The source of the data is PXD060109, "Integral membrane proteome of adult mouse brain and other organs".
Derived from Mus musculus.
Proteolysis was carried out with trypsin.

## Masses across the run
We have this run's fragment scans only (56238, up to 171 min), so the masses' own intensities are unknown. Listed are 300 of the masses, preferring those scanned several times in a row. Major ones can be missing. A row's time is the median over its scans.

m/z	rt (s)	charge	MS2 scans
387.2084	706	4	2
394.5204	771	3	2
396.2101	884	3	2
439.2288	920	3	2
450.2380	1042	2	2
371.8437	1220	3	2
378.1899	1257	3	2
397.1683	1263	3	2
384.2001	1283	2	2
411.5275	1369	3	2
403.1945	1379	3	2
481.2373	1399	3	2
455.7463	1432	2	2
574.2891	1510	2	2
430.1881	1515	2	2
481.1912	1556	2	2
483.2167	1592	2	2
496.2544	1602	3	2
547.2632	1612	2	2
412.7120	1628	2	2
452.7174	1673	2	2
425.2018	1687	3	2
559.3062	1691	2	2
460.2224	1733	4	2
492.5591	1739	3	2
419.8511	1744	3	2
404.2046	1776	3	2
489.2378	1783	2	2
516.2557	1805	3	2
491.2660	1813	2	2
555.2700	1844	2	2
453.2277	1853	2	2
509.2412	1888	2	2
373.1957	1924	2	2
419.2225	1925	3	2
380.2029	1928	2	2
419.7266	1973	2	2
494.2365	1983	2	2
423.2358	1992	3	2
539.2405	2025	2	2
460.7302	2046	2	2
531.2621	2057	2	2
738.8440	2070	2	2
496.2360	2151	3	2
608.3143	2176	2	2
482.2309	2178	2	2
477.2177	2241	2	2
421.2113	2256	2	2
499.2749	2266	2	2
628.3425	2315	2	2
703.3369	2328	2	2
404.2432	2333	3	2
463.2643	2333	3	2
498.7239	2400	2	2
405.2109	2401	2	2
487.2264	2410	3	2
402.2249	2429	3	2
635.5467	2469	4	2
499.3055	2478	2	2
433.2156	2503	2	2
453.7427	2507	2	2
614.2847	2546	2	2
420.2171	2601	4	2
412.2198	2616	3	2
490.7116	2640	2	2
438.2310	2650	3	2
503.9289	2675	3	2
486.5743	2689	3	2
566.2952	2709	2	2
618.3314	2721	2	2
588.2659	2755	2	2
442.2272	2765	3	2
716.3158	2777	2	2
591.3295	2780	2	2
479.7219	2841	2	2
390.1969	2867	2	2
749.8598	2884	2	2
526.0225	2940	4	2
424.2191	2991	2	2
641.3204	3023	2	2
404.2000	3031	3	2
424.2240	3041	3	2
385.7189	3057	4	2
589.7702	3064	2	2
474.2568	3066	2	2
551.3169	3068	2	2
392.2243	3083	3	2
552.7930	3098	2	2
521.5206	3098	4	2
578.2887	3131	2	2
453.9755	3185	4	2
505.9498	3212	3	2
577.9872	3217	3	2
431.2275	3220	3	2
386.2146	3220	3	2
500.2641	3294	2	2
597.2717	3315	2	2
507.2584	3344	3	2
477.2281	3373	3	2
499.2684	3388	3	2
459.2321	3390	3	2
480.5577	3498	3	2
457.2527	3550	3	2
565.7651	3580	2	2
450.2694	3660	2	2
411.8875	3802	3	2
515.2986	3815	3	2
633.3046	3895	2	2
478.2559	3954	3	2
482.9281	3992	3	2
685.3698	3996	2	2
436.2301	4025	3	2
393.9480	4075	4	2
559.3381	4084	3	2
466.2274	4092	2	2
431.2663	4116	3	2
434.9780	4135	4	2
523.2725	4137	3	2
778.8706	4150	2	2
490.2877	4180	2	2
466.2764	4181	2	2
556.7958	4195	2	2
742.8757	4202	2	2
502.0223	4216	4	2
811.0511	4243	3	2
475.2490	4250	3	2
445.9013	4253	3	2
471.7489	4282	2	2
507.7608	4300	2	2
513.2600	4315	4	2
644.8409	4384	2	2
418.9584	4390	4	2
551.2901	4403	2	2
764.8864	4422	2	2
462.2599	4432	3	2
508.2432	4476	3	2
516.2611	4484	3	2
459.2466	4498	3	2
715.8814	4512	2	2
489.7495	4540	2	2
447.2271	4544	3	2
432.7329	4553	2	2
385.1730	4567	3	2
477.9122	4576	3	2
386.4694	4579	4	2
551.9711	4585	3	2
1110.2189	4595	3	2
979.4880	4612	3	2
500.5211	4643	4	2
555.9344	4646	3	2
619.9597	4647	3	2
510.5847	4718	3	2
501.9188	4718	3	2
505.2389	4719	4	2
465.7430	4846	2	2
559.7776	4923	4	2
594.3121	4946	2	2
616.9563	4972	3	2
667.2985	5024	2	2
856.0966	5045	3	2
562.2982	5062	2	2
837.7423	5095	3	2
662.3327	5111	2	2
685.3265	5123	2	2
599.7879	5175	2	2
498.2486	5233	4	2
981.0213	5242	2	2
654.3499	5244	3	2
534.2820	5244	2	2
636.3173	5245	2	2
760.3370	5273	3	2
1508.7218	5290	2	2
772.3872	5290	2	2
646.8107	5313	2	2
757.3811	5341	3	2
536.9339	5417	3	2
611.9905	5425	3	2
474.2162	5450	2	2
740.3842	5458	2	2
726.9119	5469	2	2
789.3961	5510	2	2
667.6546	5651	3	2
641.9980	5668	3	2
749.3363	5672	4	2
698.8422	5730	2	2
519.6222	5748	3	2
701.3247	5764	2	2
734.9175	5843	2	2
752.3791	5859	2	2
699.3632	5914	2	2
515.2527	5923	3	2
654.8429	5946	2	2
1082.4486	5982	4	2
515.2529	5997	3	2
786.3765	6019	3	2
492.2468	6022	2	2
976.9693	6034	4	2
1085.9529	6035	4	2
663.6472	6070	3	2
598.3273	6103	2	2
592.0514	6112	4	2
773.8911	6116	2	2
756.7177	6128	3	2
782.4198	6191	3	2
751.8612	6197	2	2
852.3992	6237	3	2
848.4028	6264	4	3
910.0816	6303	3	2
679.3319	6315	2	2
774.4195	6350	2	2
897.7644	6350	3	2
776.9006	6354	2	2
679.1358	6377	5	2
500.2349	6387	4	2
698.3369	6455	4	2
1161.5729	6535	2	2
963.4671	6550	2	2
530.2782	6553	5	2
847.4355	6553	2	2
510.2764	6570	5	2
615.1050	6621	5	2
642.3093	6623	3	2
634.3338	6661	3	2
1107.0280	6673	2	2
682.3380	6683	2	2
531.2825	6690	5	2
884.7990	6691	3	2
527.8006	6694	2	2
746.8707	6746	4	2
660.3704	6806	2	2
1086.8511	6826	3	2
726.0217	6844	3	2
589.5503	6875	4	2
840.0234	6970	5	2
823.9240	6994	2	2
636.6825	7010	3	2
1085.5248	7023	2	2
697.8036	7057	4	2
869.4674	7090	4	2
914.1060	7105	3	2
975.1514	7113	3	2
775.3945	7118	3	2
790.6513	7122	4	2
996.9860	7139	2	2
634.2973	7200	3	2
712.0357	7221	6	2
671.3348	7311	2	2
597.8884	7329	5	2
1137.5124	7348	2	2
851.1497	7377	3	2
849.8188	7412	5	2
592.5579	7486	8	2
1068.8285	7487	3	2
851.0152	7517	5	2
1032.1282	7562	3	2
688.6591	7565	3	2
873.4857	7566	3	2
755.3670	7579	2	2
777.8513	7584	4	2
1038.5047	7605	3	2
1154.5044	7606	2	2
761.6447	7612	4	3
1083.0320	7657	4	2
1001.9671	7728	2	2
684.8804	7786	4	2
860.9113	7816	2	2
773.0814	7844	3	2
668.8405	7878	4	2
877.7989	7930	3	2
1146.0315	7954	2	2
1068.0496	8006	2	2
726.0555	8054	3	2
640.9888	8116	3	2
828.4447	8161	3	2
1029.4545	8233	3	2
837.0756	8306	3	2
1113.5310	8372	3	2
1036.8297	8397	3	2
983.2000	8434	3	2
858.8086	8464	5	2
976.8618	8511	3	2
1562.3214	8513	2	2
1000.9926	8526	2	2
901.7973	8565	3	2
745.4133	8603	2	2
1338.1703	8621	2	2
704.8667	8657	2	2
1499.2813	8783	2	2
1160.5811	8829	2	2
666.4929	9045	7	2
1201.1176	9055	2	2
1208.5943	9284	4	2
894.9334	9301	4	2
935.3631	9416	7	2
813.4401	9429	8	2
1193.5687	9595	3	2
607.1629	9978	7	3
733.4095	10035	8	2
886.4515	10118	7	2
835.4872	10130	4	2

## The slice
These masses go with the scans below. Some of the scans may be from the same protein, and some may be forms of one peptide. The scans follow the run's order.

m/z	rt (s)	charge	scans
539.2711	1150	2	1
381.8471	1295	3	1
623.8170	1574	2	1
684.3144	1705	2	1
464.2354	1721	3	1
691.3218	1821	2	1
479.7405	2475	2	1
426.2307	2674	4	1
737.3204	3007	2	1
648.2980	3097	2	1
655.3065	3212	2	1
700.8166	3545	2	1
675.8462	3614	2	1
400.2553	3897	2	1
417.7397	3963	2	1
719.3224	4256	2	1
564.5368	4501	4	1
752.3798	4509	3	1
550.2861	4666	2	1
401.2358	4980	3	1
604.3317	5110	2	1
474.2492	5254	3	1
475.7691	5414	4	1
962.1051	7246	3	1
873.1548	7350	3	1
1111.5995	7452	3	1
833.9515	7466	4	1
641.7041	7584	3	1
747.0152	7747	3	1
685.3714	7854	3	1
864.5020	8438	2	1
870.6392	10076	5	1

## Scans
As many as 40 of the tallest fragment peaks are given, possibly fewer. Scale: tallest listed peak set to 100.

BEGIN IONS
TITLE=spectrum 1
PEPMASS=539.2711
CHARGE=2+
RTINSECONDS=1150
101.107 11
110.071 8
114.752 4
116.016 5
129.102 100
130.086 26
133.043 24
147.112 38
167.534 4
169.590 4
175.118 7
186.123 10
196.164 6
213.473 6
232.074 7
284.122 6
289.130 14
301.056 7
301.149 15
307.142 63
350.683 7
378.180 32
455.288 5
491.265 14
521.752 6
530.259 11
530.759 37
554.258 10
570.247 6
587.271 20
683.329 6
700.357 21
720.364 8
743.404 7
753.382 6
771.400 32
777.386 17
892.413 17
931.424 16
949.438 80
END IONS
Putative peptide: KGDGTQLAC(cam)K
Posterior probability: 0.99
Source protein: Titin (Ttn, A2ASS6)
Annotation: 147.112 y1, 307.142 y2, 378.180 y3, 491.265 y4, 720.364 y6, 777.386 y7, 892.413 y8, 949.438 y9, 186.123 b2, 301.149 b3, 587.271 b6, 700.357 b7, 350.683 b7++, 771.400 b8, 931.424 b9, 129.102 y1-H2O, 130.086 y1-NH3, 289.130 y2-H2O, 284.122 b3-NH3, 570.247 b6-NH3, 683.329 b7-NH3, 753.382 b8-H2O, 101.107 a1, 743.404 a8, 530.259 p-H2O++, 530.759 p-NH3++, 232.074 int AC(cam), 133.043 immonium C(cam)

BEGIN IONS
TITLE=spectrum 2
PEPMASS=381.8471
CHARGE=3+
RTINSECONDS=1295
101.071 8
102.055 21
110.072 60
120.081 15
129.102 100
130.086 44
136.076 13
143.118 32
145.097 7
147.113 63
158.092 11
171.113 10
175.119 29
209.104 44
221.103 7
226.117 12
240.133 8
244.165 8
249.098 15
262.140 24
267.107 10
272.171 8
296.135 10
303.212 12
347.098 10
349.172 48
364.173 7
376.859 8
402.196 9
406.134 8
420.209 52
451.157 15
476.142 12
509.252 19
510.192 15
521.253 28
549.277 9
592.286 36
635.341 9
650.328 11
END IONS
Putative peptide: NEHELTASDK
Posterior probability: 0.99
Source protein: Titin (Ttn, A2ASS6)
Annotation: 147.113 y1, 262.140 y2, 349.172 y3, 420.209 y4, 521.253 y5, 510.192 b4, 129.102 y1-H2O, 130.086 y1-NH3, 402.196 y4-H2O, 102.055 immonium E, 110.072 immonium H

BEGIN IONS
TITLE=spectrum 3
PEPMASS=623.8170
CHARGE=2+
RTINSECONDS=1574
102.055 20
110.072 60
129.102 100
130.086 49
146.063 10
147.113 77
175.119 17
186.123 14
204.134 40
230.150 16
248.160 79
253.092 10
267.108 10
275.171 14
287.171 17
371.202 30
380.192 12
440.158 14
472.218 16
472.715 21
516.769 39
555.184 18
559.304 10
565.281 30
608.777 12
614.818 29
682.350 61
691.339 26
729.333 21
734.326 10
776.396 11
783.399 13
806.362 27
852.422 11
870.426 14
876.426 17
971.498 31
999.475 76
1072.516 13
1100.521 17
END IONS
Putative peptide: VDRPVDTSETK
Posterior probability: 0.99
Source protein: Titin (Ttn, A2ASS6)
Annotation: 147.113 y1, 248.160 y2, 565.281 y5, 876.426 y8, 516.769 y9++, 371.202 b3, 682.350 b6, 783.399 b7, 870.426 b8, 999.475 b9, 1100.521 b10, 129.102 y1-H2O, 130.086 y1-NH3, 230.150 y2-H2O, 852.422 b8-H2O, 102.055 immonium E

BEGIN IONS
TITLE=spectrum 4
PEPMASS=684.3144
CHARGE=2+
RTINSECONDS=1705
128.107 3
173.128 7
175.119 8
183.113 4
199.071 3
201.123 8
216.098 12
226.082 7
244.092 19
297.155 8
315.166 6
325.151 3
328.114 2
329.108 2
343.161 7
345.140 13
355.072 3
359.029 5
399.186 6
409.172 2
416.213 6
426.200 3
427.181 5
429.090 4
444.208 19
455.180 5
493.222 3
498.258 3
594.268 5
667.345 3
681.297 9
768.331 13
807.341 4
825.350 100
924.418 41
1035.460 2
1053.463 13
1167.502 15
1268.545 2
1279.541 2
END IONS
Putative peptide: VTNEVGSSTC(cam)SAR
Posterior probability: 0.99
Source protein: Titin (Ttn, A2ASS6)
Annotation: 175.119 y1, 493.222 y4, 594.268 y5, 681.297 y6, 768.331 y7, 825.350 y8, 924.418 y9, 1053.463 y10, 1167.502 y11, 1268.545 y12, 201.123 b2, 315.166 b3, 444.208 b4, 807.341 y8-H2O, 183.113 b2-H2O, 297.155 b3-H2O, 426.200 b4-H2O, 427.181 b4-NH3, 173.128 a2, 416.213 a4, 216.098 int TN, 226.082 int NE-H2O, 244.092 int NE, 325.151 int NEV-H2O, 343.161 int NEV, 345.140 int TNE

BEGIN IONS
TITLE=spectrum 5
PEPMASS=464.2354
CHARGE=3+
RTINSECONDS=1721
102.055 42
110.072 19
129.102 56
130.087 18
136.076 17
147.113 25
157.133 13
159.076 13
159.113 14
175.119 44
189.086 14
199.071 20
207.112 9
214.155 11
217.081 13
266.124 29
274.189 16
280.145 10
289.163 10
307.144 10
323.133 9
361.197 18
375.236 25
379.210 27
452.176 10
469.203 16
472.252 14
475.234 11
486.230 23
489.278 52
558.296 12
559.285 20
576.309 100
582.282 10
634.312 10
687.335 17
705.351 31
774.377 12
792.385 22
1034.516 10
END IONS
Putative peptide: NNKELSESNTVR
Posterior probability: 0.99
Source protein: Titin (Ttn, A2ASS6)
Annotation: 175.119 y1, 274.189 y2, 375.236 y3, 489.278 y4, 576.309 y5, 705.351 y6, 792.385 y7, 1034.516 y9, 486.230 b4, 472.252 y4-NH3, 558.296 y5-H2O, 559.285 y5-NH3, 280.145 y5-NH3++, 687.335 y6-H2O, 774.377 y7-H2O, 469.203 b4-NH3, 582.282 b5-NH3, 189.086 int SE-CO, 199.071 int SE-H2O, 217.081 int SE, 102.055 immonium E

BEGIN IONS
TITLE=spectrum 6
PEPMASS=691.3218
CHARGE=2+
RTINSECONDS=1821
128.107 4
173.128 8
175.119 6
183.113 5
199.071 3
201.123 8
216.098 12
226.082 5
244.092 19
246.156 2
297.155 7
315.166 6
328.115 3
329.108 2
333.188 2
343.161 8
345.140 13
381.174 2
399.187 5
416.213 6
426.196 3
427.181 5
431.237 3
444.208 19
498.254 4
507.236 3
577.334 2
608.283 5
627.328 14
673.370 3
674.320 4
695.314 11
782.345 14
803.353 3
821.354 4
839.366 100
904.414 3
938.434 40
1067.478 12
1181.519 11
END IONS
Compared with scan 4, the neutral mass is about 14.01 Da heavier. Shared peaks include scan 4's b2, b3, b4 and y1. Shifted by that mass: scan 4's y4 to 507.236, y5 to 608.283, y6 to 695.314, y7 to 782.345, y8 to 839.366.
Putative peptide: VTNEVGSSTC(pam)SAR
Posterior probability: 0.90
Source protein: Titin (Ttn, A2ASS6)
Annotation: 175.119 y1, 246.156 y2, 333.188 y3, 507.236 y4, 608.283 y5, 695.314 y6, 782.345 y7, 839.366 y8, 938.434 y9, 1067.478 y10, 1181.519 y11, 201.123 b2, 315.166 b3, 444.208 b4, 821.354 y8-H2O, 183.113 b2-H2O, 297.155 b3-H2O, 426.196 b4-H2O, 427.181 b4-NH3, 173.128 a2, 416.213 a4, 216.098 int TN, 226.082 int NE-H2O, 244.092 int NE, 343.161 int NEV, 345.140 int TNE

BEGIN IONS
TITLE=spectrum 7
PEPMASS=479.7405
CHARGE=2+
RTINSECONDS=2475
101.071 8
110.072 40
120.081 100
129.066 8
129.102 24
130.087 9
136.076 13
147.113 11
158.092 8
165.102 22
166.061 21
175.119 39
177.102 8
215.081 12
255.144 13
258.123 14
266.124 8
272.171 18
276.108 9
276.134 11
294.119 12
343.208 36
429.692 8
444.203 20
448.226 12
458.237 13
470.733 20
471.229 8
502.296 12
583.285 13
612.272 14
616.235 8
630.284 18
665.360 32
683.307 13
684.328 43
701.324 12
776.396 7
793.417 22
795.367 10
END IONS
Putative peptide: (fo)-HQYVVER
Posterior probability: 0.90
Source protein: Titin (Ttn, A2ASS6)
Annotation: 175.119 y1, 502.296 y4, 665.360 y5, 793.417 y6, 166.061 b1, 294.119 b2, 158.092 y1-NH3, 776.396 y6-NH3, 276.108 b2-H2O, 266.124 a2, 470.733 p-H2O++, 471.229 p-NH3++, 101.071 immonium Q, 110.072 immonium H, 136.076 immonium Y

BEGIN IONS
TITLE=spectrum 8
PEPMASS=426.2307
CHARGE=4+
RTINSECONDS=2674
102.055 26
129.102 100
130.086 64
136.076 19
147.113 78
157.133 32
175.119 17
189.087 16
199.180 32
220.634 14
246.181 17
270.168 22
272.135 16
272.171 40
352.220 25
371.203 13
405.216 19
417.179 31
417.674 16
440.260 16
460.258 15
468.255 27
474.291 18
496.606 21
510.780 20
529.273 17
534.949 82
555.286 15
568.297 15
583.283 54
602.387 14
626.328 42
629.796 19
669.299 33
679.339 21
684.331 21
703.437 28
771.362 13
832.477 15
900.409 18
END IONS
Compared with scan 3, the neutral mass is about 455.27 Da heavier. The peaks in common include that scan's b3 and y1. Moved by the same mass: that scan's y2 to 703.437 (y6 here).
Putative peptide: VDRPVDTSETKEVVK
Posterior probability: 0.99
Source protein: Titin (Ttn, A2ASS6)
Annotation: 147.113 y1, 246.181 y2, 474.291 y4, 602.387 y5, 703.437 y6, 352.220 y6++, 832.477 y7, 460.258 y8++, 510.780 y9++, 568.297 y10++, 496.606 y13+++, 534.949 y14+++, 371.203 b3, 468.255 b4, 679.339 b12++, 129.102 y1-H2O, 130.086 y1-NH3, 440.260 a4, 189.087 int TS, 272.135 int DR, 102.055 immonium E

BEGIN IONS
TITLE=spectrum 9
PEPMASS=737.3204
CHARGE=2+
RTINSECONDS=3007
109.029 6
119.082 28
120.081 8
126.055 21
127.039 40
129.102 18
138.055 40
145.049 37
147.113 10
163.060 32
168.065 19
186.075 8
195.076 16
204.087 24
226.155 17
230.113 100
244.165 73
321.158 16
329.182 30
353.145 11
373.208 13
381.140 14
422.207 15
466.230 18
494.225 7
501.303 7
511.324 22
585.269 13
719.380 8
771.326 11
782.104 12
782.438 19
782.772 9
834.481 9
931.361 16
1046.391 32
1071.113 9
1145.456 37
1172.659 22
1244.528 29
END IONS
Putative peptide: TQVVDC(cam)GEYTC(pam)K
Posterior probability: 0.90
Source protein: Titin (Ttn, A2ASS6)
Annotation: 147.113 y1, 321.158 y2, 422.207 y3, 585.269 y4, 771.326 y6, 931.361 y7, 1046.391 y8, 1145.456 y9, 1244.528 y10, 230.113 b2, 329.182 b3, 129.102 y1-H2O

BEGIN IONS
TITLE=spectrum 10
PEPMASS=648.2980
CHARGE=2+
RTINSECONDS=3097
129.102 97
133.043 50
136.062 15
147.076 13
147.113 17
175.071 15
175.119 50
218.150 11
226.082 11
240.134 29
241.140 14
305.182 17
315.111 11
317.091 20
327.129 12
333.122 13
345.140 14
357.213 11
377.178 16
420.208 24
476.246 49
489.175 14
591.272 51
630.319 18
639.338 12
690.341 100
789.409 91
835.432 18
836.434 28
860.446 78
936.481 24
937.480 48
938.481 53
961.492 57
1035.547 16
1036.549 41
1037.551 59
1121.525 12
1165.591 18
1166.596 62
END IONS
Putative peptide: SSC(cam)TAVVDVSDR
Posterior probability: 0.99
Source protein: Titin (Ttn, A2ASS6)
Annotation: 175.119 y1, 377.178 y3, 476.246 y4, 591.272 y5, 690.341 y6, 789.409 y7, 860.446 y8, 961.492 y9, 1121.525 y10, 175.071 b2, 317.091 b3-H2O, 489.175 b5-H2O, 147.076 a2, 315.111 int C(cam)TA-H2O, 333.122 int C(cam)TA, 133.043 immonium C(cam)

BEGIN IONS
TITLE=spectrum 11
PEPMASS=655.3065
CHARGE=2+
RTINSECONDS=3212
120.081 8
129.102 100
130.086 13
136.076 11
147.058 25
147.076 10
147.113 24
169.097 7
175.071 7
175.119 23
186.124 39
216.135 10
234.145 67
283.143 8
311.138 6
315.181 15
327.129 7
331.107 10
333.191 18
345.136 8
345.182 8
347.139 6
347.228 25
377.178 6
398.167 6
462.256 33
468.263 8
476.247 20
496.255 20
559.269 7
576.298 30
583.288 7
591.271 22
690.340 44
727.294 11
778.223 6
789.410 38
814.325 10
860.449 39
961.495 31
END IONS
Relative to scan 10, the neutral mass is about 14.02 Da heavier. Recurring here: scan 10's y1, y3, y4, y5, y6, y7, y8 and y9.
Putative peptide: SSC(pam)TAVVDVSDR
Posterior probability: 0.90
Source protein: Titin (Ttn, A2ASS6)
Annotation: 175.119 y1, 377.178 y3, 476.247 y4, 591.271 y5, 690.340 y6, 789.410 y7, 860.449 y8, 961.495 y9, 175.071 b2, 559.269 y10-H2O++, 331.107 b3-H2O, 147.076 a2, 347.139 int C(pam)TA

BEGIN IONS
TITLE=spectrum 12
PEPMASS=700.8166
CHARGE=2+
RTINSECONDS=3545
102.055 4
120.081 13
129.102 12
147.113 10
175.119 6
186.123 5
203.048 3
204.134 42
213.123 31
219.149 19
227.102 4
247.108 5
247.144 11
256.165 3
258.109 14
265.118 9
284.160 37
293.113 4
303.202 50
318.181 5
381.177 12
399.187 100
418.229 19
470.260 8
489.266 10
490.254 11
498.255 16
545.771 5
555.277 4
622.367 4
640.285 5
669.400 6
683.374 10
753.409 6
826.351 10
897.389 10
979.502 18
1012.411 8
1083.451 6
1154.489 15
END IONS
Putative peptide: FVAADAGEYQC(pam)R
Posterior probability: 0.70
Source protein: Titin (Ttn, A2ASS6), if the peptide is right
Annotation: 175.119 y1, 640.285 y4, 826.351 y6, 897.389 y7, 1012.411 y8, 1083.451 y9, 1154.489 y10, 247.144 b2, 318.181 b3, 219.149 a2, 102.055 immonium E, 120.081 immonium F

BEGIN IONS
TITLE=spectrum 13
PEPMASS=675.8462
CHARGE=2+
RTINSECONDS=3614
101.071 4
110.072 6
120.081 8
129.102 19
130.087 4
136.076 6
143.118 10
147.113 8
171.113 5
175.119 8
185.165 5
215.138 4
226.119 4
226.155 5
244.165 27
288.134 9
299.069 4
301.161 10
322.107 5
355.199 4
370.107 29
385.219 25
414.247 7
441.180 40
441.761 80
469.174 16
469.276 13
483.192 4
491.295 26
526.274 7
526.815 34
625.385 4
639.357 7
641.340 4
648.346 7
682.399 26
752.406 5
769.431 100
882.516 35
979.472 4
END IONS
Putative peptide: FC(triox)AVISGRPQPK
Posterior probability: 0.90
Source protein: Titin (Ttn, A2ASS6)
Annotation: 147.113 y1, 244.165 y2, 469.276 y4, 682.399 y6, 769.431 y7, 385.219 y7++, 882.516 y8, 441.761 y8++, 491.295 y9++, 526.815 y10++, 299.069 b2, 370.107 b3, 469.174 b4, 979.472 b9, 129.102 y1-H2O, 130.087 y1-NH3, 226.155 y2-H2O, 355.199 y3-NH3, 752.406 y7-NH3, 441.180 a4, 143.118 int AV-CO, 171.113 int AV, 226.119 int PQ, 301.161 int SGR, 322.107 int C(triox)AV, 414.247 int ISGR, 101.071 immonium Q, 120.081 immonium F

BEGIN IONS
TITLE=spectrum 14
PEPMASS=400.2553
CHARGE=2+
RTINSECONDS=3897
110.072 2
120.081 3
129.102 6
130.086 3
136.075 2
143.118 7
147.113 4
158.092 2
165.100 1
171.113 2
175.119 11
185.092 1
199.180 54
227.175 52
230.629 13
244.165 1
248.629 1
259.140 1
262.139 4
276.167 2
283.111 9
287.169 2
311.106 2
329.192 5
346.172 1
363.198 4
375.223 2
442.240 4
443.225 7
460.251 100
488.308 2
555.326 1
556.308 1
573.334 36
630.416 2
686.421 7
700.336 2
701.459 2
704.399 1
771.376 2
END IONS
Putative peptide: LLIPSTR
Posterior probability: 0.95
Source protein: Titin (Ttn, A2ASS6)
Annotation: 175.119 y1, 276.167 y2, 363.198 y3, 460.251 y4, 230.629 y4++, 573.334 y5, 287.169 y5++, 686.421 y6, 227.175 b2, 158.092 y1-NH3, 259.140 y2-NH3, 346.172 y3-NH3, 442.240 y4-H2O, 443.225 y4-NH3, 555.326 y5-H2O, 556.308 y5-NH3, 199.180 a2, 185.092 int PS

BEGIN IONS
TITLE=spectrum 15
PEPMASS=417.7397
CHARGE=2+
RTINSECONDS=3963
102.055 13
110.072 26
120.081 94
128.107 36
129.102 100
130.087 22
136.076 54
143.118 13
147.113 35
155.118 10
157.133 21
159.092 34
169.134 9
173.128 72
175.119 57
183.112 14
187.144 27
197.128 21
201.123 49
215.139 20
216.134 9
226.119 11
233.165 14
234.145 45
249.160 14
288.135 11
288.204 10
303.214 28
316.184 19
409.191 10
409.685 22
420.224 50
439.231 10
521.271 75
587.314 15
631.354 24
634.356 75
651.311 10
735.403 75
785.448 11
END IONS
Putative peptide: VTITWSK
Posterior probability: 0.98
Source protein: Titin (Ttn, A2ASS6)
Annotation: 147.113 y1, 234.145 y2, 420.224 y3, 521.271 y4, 634.356 y5, 735.403 y6, 201.123 b2, 129.102 y1-H2O, 130.087 y1-NH3, 216.134 y2-H2O, 183.112 b2-H2O, 173.128 a2, 187.144 int TI-CO, 197.128 int TI-H2O, 215.139 int TI, 288.135 int TW, 316.184 int TIT, 159.092 immonium W

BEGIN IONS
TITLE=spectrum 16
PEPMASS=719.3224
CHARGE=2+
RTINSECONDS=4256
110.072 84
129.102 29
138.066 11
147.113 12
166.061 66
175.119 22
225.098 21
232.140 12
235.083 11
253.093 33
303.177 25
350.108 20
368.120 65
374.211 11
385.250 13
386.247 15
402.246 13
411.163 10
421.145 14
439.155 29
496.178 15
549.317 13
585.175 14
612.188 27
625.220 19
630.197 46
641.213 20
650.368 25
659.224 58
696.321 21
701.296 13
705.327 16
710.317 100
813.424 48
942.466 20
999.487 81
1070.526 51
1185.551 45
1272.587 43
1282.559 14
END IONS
Putative peptide: (fo)-HSDAGEYTFVAGR
Posterior probability: 0.90
Source protein: Titin (Ttn, A2ASS6)
Annotation: 175.119 y1, 232.140 y2, 303.177 y3, 402.246 y4, 549.317 y5, 813.424 y7, 942.466 y8, 999.487 y9, 1070.526 y10, 1185.551 y11, 1272.587 y12, 166.061 b1, 253.093 b2, 368.120 b3, 439.155 b4, 496.178 b5, 625.220 b6, 235.083 b2-H2O, 350.108 b3-H2O, 421.145 b4-H2O, 138.066 a1, 225.098 a2, 411.163 a4, 710.317 p-H2O++, 110.072 immonium H

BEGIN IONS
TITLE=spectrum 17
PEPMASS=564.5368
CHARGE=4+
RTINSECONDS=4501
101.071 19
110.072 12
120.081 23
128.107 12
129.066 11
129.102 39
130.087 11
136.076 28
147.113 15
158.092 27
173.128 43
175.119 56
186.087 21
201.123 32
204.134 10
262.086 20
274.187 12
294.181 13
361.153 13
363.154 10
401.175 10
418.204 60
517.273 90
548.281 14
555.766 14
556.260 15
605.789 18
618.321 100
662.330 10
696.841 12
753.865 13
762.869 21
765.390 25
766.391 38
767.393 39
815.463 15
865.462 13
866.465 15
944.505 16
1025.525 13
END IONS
Putative peptide: VTDADNKHSLELSNLTVQDR
Posterior probability: 0.90
Source protein: Titin (Ttn, A2ASS6)
Annotation: 175.119 y1, 418.204 y3, 517.273 y4, 618.321 y5, 201.123 b2, 605.789 b11++, 662.330 b12++, 762.869 b14++, 158.092 y1-NH3, 401.175 y3-NH3, 696.841 b13-H2O++, 753.865 b14-H2O++, 173.128 a2, 101.071 immonium Q, 110.072 immonium H

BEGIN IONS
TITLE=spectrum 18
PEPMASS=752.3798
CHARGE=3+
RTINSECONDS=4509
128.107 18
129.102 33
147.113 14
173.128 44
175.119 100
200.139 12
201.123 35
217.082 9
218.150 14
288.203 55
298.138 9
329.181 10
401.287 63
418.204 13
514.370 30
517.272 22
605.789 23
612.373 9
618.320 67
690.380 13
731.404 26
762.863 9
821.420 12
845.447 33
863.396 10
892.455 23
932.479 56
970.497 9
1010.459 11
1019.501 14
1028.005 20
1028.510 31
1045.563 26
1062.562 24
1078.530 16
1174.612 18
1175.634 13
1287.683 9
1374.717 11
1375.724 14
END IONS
The same neutral mass as scan 17, at another charge and at about the same time. Recurring here: that scan's b2, b11++, b14++, y1, y3, y4 and y5.
Putative peptide: VTDADNKHSLELSNLTVQDR
Posterior probability: 0.99
Source protein: Titin (Ttn, A2ASS6)
Annotation: 175.119 y1, 418.204 y3, 517.272 y4, 618.320 y5, 731.404 y6, 845.447 y7, 932.479 y8, 1045.563 y9, 1174.612 y10, 1287.683 y11, 1374.717 y12, 970.497 y17++, 1028.005 y18++, 1078.530 y19++, 201.123 b2, 605.789 b11++, 762.863 b14++, 1019.501 y18-NH3++, 298.138 b3-H2O, 863.396 b8-H2O, 173.128 a2, 217.082 int TD, 1028.510 y18++ M+1
Apparently also in the isolation window: KAEIGIAMGSGTAVAK [z=2] - 147.113 y1, 200.139 b2, 218.150 y2, 329.181 b3, 612.373 b6, 690.380 y8, 821.420 y9, 892.455 y10, 1062.562 y12, 1375.724 y15

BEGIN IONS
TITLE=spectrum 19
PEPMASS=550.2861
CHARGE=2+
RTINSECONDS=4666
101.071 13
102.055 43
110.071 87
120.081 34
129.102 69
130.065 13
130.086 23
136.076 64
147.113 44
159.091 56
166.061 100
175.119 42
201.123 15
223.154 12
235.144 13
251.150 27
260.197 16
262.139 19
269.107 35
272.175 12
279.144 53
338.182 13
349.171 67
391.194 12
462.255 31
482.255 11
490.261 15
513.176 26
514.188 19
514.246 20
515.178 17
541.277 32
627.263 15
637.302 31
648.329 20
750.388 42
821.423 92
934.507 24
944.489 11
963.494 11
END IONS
Putative peptide: (fo)-HLALSNNFR
Posterior probability: 0.85
Source protein: Titin (Ttn, A2ASS6)
Annotation: 175.119 y1, 637.302 y5, 750.388 y6, 821.423 y7, 934.507 y8, 166.061 b1, 279.144 b2, 251.150 a2, 541.277 p-H2O++, 201.123 int LS, 110.071 immonium H, 120.081 immonium F

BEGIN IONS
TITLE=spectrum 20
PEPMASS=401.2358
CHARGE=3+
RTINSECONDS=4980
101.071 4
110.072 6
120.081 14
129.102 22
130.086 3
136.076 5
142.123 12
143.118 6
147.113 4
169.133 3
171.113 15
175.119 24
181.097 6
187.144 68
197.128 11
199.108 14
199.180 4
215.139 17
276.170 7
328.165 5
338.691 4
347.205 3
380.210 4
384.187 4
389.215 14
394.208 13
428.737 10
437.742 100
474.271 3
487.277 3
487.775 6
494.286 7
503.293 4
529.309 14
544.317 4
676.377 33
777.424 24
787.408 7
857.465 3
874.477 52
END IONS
Putative peptide: ITIPTFKPER
Posterior probability: 0.99
Source protein: Titin (Ttn, A2ASS6)
Annotation: 175.119 y1, 529.309 y4, 676.377 y5, 338.691 y5++, 777.424 y6, 389.215 y6++, 874.477 y7, 437.742 y7++, 494.286 y8++, 215.139 b2, 384.187 y3-NH3, 380.210 y6-H2O++, 428.737 y7-H2O++, 197.128 b2-H2O, 187.144 a2, 171.113 int PT-CO, 181.097 int PT-H2O, 199.108 int PT, 276.170 int FK, 474.271 int PTFK, 120.081 immonium F

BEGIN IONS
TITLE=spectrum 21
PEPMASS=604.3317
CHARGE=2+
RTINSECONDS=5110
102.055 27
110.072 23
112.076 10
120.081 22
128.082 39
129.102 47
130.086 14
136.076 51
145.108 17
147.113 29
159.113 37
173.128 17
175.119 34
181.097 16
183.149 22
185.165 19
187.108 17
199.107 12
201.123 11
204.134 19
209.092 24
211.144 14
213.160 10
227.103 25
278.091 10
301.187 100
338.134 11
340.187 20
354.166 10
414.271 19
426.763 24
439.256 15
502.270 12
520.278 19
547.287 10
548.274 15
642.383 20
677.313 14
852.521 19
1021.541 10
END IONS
Putative peptide: EPEPLEVLPGK
Posterior probability: 0.99
Source protein: Titin (Ttn, A2ASS6)
Annotation: 147.113 y1, 204.134 y2, 301.187 y3, 414.271 y4, 642.383 y6, 852.521 y8, 426.763 y8++, 227.103 b2, 129.102 y1-H2O, 130.086 y1-NH3, 187.108 y2-NH3, 209.092 b2-H2O, 338.134 b3-H2O, 548.274 b5-H2O, 677.313 b6-H2O, 102.055 a1, 199.107 a2, 183.149 int PL-CO, 185.165 int VL-CO, 211.144 int PL, 213.160 int VL, 340.187 int EPL, 439.256 int PLEV

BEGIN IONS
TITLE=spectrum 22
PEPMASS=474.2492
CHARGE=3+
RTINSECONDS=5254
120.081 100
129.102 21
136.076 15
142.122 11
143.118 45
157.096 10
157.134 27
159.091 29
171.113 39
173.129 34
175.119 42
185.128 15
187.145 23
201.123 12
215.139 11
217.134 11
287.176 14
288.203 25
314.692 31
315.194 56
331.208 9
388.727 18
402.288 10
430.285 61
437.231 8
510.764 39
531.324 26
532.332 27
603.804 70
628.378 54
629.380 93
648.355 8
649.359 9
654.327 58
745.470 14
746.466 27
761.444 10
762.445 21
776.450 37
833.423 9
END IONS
Putative peptide: ITWFANDRELR
Posterior probability: 0.99
Source protein: Titin (Ttn, A2ASS6)
Annotation: 175.119 y1, 288.203 y2, 287.176 y4++, 437.231 y7++, 510.764 y8++, 603.804 y9++, 654.327 y10++, 215.139 b2, 187.145 a2, 120.081 immonium F, 159.091 immonium W

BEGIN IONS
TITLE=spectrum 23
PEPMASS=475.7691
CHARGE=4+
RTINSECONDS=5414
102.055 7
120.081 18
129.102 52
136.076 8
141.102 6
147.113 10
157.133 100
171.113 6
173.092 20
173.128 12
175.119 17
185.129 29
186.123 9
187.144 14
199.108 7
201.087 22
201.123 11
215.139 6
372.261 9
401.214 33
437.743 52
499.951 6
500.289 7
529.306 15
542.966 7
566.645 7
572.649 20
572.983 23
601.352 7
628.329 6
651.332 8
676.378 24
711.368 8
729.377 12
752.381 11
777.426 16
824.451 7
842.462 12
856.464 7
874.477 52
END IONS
Against scan 20, this peptide measures about 698.36 Da heavier. The peaks in common include scan 20's y1, y4, y5, y6, y7 and y7++.
Putative peptide: ALAEEGKITIPTFKPER
Posterior probability: 0.99
Source protein: Titin (Ttn, A2ASS6)
Annotation: 175.119 y1, 401.214 y3, 529.306 y4, 676.378 y5, 777.426 y6, 874.477 y7, 437.743 y7++, 601.352 y10++, 572.649 y15+++, 185.129 b2, 856.464 y7-H2O, 157.133 a2, 171.113 int PT-CO, 173.092 int AE-CO, 186.123 int GK, 187.144 int IT-CO, 199.108 int PT, 201.087 int AE, 215.139 int IT, 102.055 immonium E, 120.081 immonium F, 572.983 y15+++ M+1

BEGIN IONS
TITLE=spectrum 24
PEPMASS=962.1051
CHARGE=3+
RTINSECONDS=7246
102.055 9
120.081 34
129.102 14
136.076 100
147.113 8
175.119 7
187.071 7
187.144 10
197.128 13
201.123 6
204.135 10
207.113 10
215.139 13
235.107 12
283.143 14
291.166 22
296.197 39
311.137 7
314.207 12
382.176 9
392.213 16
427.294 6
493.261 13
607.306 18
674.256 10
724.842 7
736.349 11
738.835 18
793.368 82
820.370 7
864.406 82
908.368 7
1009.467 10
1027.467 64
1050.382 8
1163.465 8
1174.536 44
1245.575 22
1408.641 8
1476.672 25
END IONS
Putative peptide: LTVLNMMKDDEGEYAFYAGENTTSGK
Posterior probability: 0.99
Source protein: Titin (Ttn, A2ASS6)
Annotation: 147.113 y1, 204.135 y2, 291.166 y3, 392.213 y4, 493.261 y5, 607.306 y6, 736.349 y7, 793.368 y8, 864.406 y9, 1027.467 y10, 1174.536 y11, 1245.575 y12, 1408.641 y13, 215.139 b2, 314.207 b3, 427.294 b4, 1476.672 b13, 738.835 b13++, 820.370 b14++, 129.102 y1-H2O, 1009.467 y10-H2O, 197.128 b2-H2O, 296.197 b3-H2O, 187.144 a2, 187.071 int EG, 201.123 int TV, 207.113 int YA-CO, 235.107 int YA, 283.143 int FY-CO, 311.137 int FY, 382.176 int YAF, 102.055 immonium E, 120.081 immonium F, 136.076 immonium Y

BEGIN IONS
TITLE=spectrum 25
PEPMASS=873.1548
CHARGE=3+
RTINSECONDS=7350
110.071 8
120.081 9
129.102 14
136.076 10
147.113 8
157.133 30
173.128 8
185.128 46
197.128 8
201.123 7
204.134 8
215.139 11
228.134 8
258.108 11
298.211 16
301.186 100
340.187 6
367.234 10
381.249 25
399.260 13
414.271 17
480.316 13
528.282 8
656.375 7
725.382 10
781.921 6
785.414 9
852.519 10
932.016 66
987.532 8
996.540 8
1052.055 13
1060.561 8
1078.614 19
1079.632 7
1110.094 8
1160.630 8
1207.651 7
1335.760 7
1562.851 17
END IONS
Relative to scan 21, the neutral mass is about 1409.79 Da heavier. Recurring here: scan 21's y1, y2, y3, y4 and y8.
Putative peptide: ALLTVQEPPSFVKEPEPLEVLPGK
Posterior probability: 0.99
Source protein: Titin (Ttn, A2ASS6)
Annotation: 147.113 y1, 204.134 y2, 301.186 y3, 414.271 y4, 852.519 y8, 1078.614 y10, 1207.651 y11, 1335.760 y12, 996.540 y18++, 1060.561 y19++, 1110.094 y20++, 1160.630 y21++, 185.128 b2, 298.211 b3, 399.260 b4, 129.102 y1-H2O, 987.532 y18-H2O++, 1052.055 y19-NH3++, 381.249 b4-H2O, 480.316 b5-H2O, 157.133 a2, 173.128 int TV-CO, 197.128 int LT-H2O, 201.123 int TV, 215.139 int LT, 228.134 int VQ, 258.108 int QE, 340.187 int EPL, 367.234 int VLPG, 528.282 int PPSFV, 656.375 int PPSFVK, 120.081 immonium F

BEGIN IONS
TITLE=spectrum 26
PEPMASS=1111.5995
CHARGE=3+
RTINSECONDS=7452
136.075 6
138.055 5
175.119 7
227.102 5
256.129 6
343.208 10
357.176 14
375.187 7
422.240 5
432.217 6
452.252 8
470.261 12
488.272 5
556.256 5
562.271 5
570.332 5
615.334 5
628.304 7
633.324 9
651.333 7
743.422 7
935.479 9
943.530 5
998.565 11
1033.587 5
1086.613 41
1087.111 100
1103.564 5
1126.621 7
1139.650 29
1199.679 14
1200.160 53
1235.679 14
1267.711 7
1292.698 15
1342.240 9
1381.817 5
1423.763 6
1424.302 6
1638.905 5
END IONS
Putative peptide: SSVTLYVNAPEPPQVLQELQPVTVQSGKPAR
Posterior probability: 0.90
Source protein: Titin (Ttn, A2ASS6)
Annotation: 175.119 y1, 343.208 y3, 743.422 y7, 943.530 y9, 1139.650 y11, 570.332 y11++, 1267.711 y12, 1086.613 y20++, 375.187 b4, 488.272 b5, 651.333 b6, 935.479 b9, 256.129 b3-H2O, 357.176 b4-H2O, 470.261 b5-H2O, 633.324 b6-H2O, 227.102 int PE, 422.240 int PPQV, 136.075 immonium Y, 1087.111 y20++ M+1

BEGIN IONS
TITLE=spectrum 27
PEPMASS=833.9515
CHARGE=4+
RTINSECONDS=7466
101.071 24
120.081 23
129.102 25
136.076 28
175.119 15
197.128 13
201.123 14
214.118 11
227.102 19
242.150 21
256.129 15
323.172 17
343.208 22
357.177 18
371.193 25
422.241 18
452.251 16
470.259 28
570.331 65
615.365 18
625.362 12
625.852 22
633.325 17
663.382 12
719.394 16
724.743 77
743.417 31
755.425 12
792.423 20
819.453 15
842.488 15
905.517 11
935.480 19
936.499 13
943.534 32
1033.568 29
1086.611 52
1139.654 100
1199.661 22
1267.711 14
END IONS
The same neutral mass as scan 26, in a different charge state and at about the same time. Shared peaks include that scan's y1, y3, y7, y9, y11, y11++, y12 and y20++.
Putative peptide: SSVTLYVNAPEPPQVLQELQPVTVQSGKPAR
Posterior probability: 0.90
Source protein: Titin (Ttn, A2ASS6)
Annotation: 175.119 y1, 343.208 y3, 743.417 y7, 842.488 y8, 943.534 y9, 1139.654 y11, 570.331 y11++, 1267.711 y12, 755.425 y14++, 819.453 y15++, 1086.611 y20++, 724.743 y20+++, 1199.661 y22++, 935.480 b9, 625.852 y12-NH3++, 256.129 b3-H2O, 357.177 b4-H2O, 470.259 b5-H2O, 633.325 b6-H2O, 197.128 int PV, 201.123 int VT, 214.118 int VN, 227.102 int PE, 242.150 int LQ, 323.172 int PPQ, 371.193 int LQE, 422.241 int PPQV, 663.382 int PPQVLQ, 101.071 immonium Q, 136.076 immonium Y

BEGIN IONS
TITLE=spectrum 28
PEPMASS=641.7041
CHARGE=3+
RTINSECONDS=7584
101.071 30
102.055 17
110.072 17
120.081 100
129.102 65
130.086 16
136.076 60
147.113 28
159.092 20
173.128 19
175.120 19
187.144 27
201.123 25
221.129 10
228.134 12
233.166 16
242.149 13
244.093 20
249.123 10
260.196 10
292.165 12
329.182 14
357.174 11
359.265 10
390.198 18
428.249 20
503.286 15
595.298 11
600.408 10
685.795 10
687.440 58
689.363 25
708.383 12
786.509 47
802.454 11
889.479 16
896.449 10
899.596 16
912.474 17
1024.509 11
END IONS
Putative peptide: YKTFLQDQLVSLQVLK
Posterior probability: 0.99
Source protein: Titin (Ttn, A2ASS6)
Annotation: 147.113 y1, 260.196 y2, 359.265 y3, 600.408 y5, 687.440 y6, 786.509 y7, 899.596 y8, 292.165 b2, 896.449 b7, 1024.509 b8, 129.102 y1-H2O, 130.086 y1-NH3, 173.128 int SL-CO, 201.123 int SL, 221.129 int TF-CO, 228.134 int QV, 242.149 int LQ, 244.093 int QD, 249.123 int TF, 329.182 int SLQ, 357.174 int LQD, 428.249 int QLVS, 101.071 immonium Q, 120.081 immonium F, 136.076 immonium Y

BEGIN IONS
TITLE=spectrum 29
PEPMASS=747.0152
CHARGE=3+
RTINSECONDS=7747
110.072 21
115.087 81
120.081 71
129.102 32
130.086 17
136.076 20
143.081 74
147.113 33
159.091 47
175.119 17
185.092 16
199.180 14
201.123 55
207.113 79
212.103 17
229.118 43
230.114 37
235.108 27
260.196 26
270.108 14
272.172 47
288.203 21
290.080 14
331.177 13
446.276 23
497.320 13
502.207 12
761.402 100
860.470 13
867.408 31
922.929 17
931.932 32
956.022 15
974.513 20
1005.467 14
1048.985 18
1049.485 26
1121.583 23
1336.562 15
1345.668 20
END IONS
Putative peptide: AASFEC(cam)EVSHFNVPSMWLK
Posterior probability: 0.99
Source protein: Titin (Ttn, A2ASS6)
Annotation: 147.113 y1, 260.196 y2, 446.276 y3, 761.402 y6, 860.470 y7, 974.513 y8, 1121.583 y9, 1345.668 y11, 867.408 y14++, 931.932 y15++, 1005.467 y16++, 1048.985 y17++, 143.081 b2, 230.114 b3, 129.102 y1-H2O, 130.086 y1-NH3, 922.929 y15-H2O++, 212.103 b3-H2O, 115.087 a2, 185.092 int PS, 201.123 int EV-CO, 207.113 int SF-CO, 229.118 int EV, 235.108 int SF, 290.080 int EC(cam), 110.072 immonium H, 120.081 immonium F, 159.091 immonium W, 1049.485 y17++ M+1

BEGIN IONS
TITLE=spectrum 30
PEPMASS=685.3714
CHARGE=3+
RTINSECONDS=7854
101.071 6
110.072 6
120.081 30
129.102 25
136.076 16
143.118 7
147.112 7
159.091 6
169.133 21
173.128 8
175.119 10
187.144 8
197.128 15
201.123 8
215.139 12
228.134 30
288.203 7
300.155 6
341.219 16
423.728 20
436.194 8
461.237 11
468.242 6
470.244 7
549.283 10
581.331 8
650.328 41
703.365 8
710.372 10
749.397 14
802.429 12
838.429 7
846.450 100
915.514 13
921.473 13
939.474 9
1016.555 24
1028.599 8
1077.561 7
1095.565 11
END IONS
Putative peptide: (pyro)-QLKDIEQTVGLPVTLTC(cam)R
Posterior probability: 0.99
Source protein: Titin (Ttn, A2ASS6)
Annotation: 175.119 y1, 436.194 y3, 549.283 y4, 650.328 y5, 749.397 y6, 846.450 y7, 423.728 y7++, 1016.555 y9, 468.242 b4, 581.331 b5, 710.372 b6, 838.429 b7, 939.474 b8, 470.244 b8++, 1095.565 b10, 921.473 b8-H2O, 461.237 b8-H2O++, 1077.561 b10-H2O, 197.128 a2, 173.128 int TV-CO, 187.144 int TL-CO, 201.123 int TV, 215.139 int TL, 101.071 immonium Q

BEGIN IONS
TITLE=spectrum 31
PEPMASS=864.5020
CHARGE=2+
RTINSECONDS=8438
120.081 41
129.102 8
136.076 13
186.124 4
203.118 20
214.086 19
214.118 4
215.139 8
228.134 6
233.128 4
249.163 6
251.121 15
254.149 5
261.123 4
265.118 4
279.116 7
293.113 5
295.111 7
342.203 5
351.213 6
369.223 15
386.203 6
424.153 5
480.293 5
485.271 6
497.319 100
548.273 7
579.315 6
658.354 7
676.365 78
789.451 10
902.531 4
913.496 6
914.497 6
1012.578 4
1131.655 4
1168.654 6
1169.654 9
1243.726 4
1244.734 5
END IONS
Putative peptide: ASINVLDLIIPPSFTK
Posterior probability: 0.90
Source protein: Titin (Ttn, A2ASS6)
Annotation: 579.315 y5, 676.365 y6, 789.451 y7, 902.531 y8, 1243.726 y11, 386.203 b4, 485.271 b5, 129.102 y1-H2O, 658.354 y6-H2O, 254.149 b3-H2O, 342.203 int LDL, 120.081 immonium F, 1244.734 y11 M+1
Apparently also in the isolation window: FM(ox)EYEMDLTFVGVVGMLDPPRK [z=3] - 295.111 b2, 424.153 b3, 497.319 y4, 913.496 y8, 1168.654 y11

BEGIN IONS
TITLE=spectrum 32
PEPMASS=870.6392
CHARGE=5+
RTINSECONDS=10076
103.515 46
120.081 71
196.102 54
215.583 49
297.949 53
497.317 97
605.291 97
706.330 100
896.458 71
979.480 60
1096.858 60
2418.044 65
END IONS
Putative peptide: TFLQDQLVSLQVLKFVAADAGEYQC(cam)RVTNEVGSSTC(cam)SAR selected as M+1
Posterior probability: 0.35
Source protein: Titin (Ttn, A2ASS6), if the peptide is right
Annotation: 2418.044 y22, 605.291 b5, 120.081 immonium F

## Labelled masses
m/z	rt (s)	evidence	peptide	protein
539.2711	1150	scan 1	KGDGTQLAC(cam)K	Ttn
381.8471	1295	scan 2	NEHELTASDK	Ttn
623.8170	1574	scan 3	VDRPVDTSETK	Ttn
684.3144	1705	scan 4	VTNEVGSSTC(cam)SAR	Ttn
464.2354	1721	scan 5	NNKELSESNTVR	Ttn
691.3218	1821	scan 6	VTNEVGSSTC(pam)SAR	Ttn
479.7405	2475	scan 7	(fo)-HQYVVER	Ttn
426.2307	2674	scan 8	VDRPVDTSETKEVVK	Ttn
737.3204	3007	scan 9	TQVVDC(cam)GEYTC(pam)K	Ttn
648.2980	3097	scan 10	SSC(cam)TAVVDVSDR	Ttn
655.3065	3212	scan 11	SSC(pam)TAVVDVSDR	Ttn
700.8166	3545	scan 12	FVAADAGEYQC(pam)R (uncertain)	Ttn, if the peptide is right
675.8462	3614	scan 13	FC(triox)AVISGRPQPK	Ttn
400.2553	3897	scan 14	LLIPSTR	Ttn
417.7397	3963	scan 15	VTITWSK	Ttn
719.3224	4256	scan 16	(fo)-HSDAGEYTFVAGR	Ttn
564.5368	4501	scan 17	VTDADNKHSLELSNLTVQDR	Ttn
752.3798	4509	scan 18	VTDADNKHSLELSNLTVQDR	Ttn
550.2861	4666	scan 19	(fo)-HLALSNNFR	Ttn
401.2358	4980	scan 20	ITIPTFKPER	Ttn
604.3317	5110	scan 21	EPEPLEVLPGK	Ttn
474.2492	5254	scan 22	ITWFANDRELR	Ttn
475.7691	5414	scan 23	ALAEEGKITIPTFKPER	Ttn
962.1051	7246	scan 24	LTVLNMMKDDEGEYAFYAGENTTSGK	Ttn
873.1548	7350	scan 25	ALLTVQEPPSFVKEPEPLEVLPGK	Ttn
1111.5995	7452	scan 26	SSVTLYVNAPEPPQVLQELQPVTVQSGKPAR	Ttn
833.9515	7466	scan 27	SSVTLYVNAPEPPQVLQELQPVTVQSGKPAR	Ttn
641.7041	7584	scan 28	YKTFLQDQLVSLQVLK	Ttn
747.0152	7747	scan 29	AASFEC(cam)EVSHFNVPSMWLK	Ttn
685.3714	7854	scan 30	(pyro)-QLKDIEQTVGLPVTLTC(cam)R	Ttn
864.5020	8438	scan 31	ASINVLDLIIPPSFTK	Ttn
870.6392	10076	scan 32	TFLQDQLVSLQVLKFVAADAGEYQC(cam)RVTNEVGSSTC(cam)SAR selected as M+1 (only a guess)	Ttn, if the peptide is right

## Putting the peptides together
- Scans 1, 2, 3, 4, 5, 6, 7, 8, 9, 10, 11, 13, 14, 15, 16, 17, 18, 19, 20, 21, 22, 23, 24, 25, 26, 27, 28, 29, 30 and 31: 26 peptides of Titin (Ttn, A2ASS6). These scans cover residues 1970-1984, 2058-2074, 2595-2620, 2664-2672, 2904-2922, 3120-3126, 3200-3206, 3218-3230, 3233-3275, 4406-4417, 4487-4506, 4561-4567, 4662-4673, 5201-5210, 5219-5229, 5327-5342, 5355-5367, 5552-5567, 6348-6357, 6673-6684, 6773-6796 and 7068-7085 of its 35213 residues. Scans 12 and 32 may belong here too.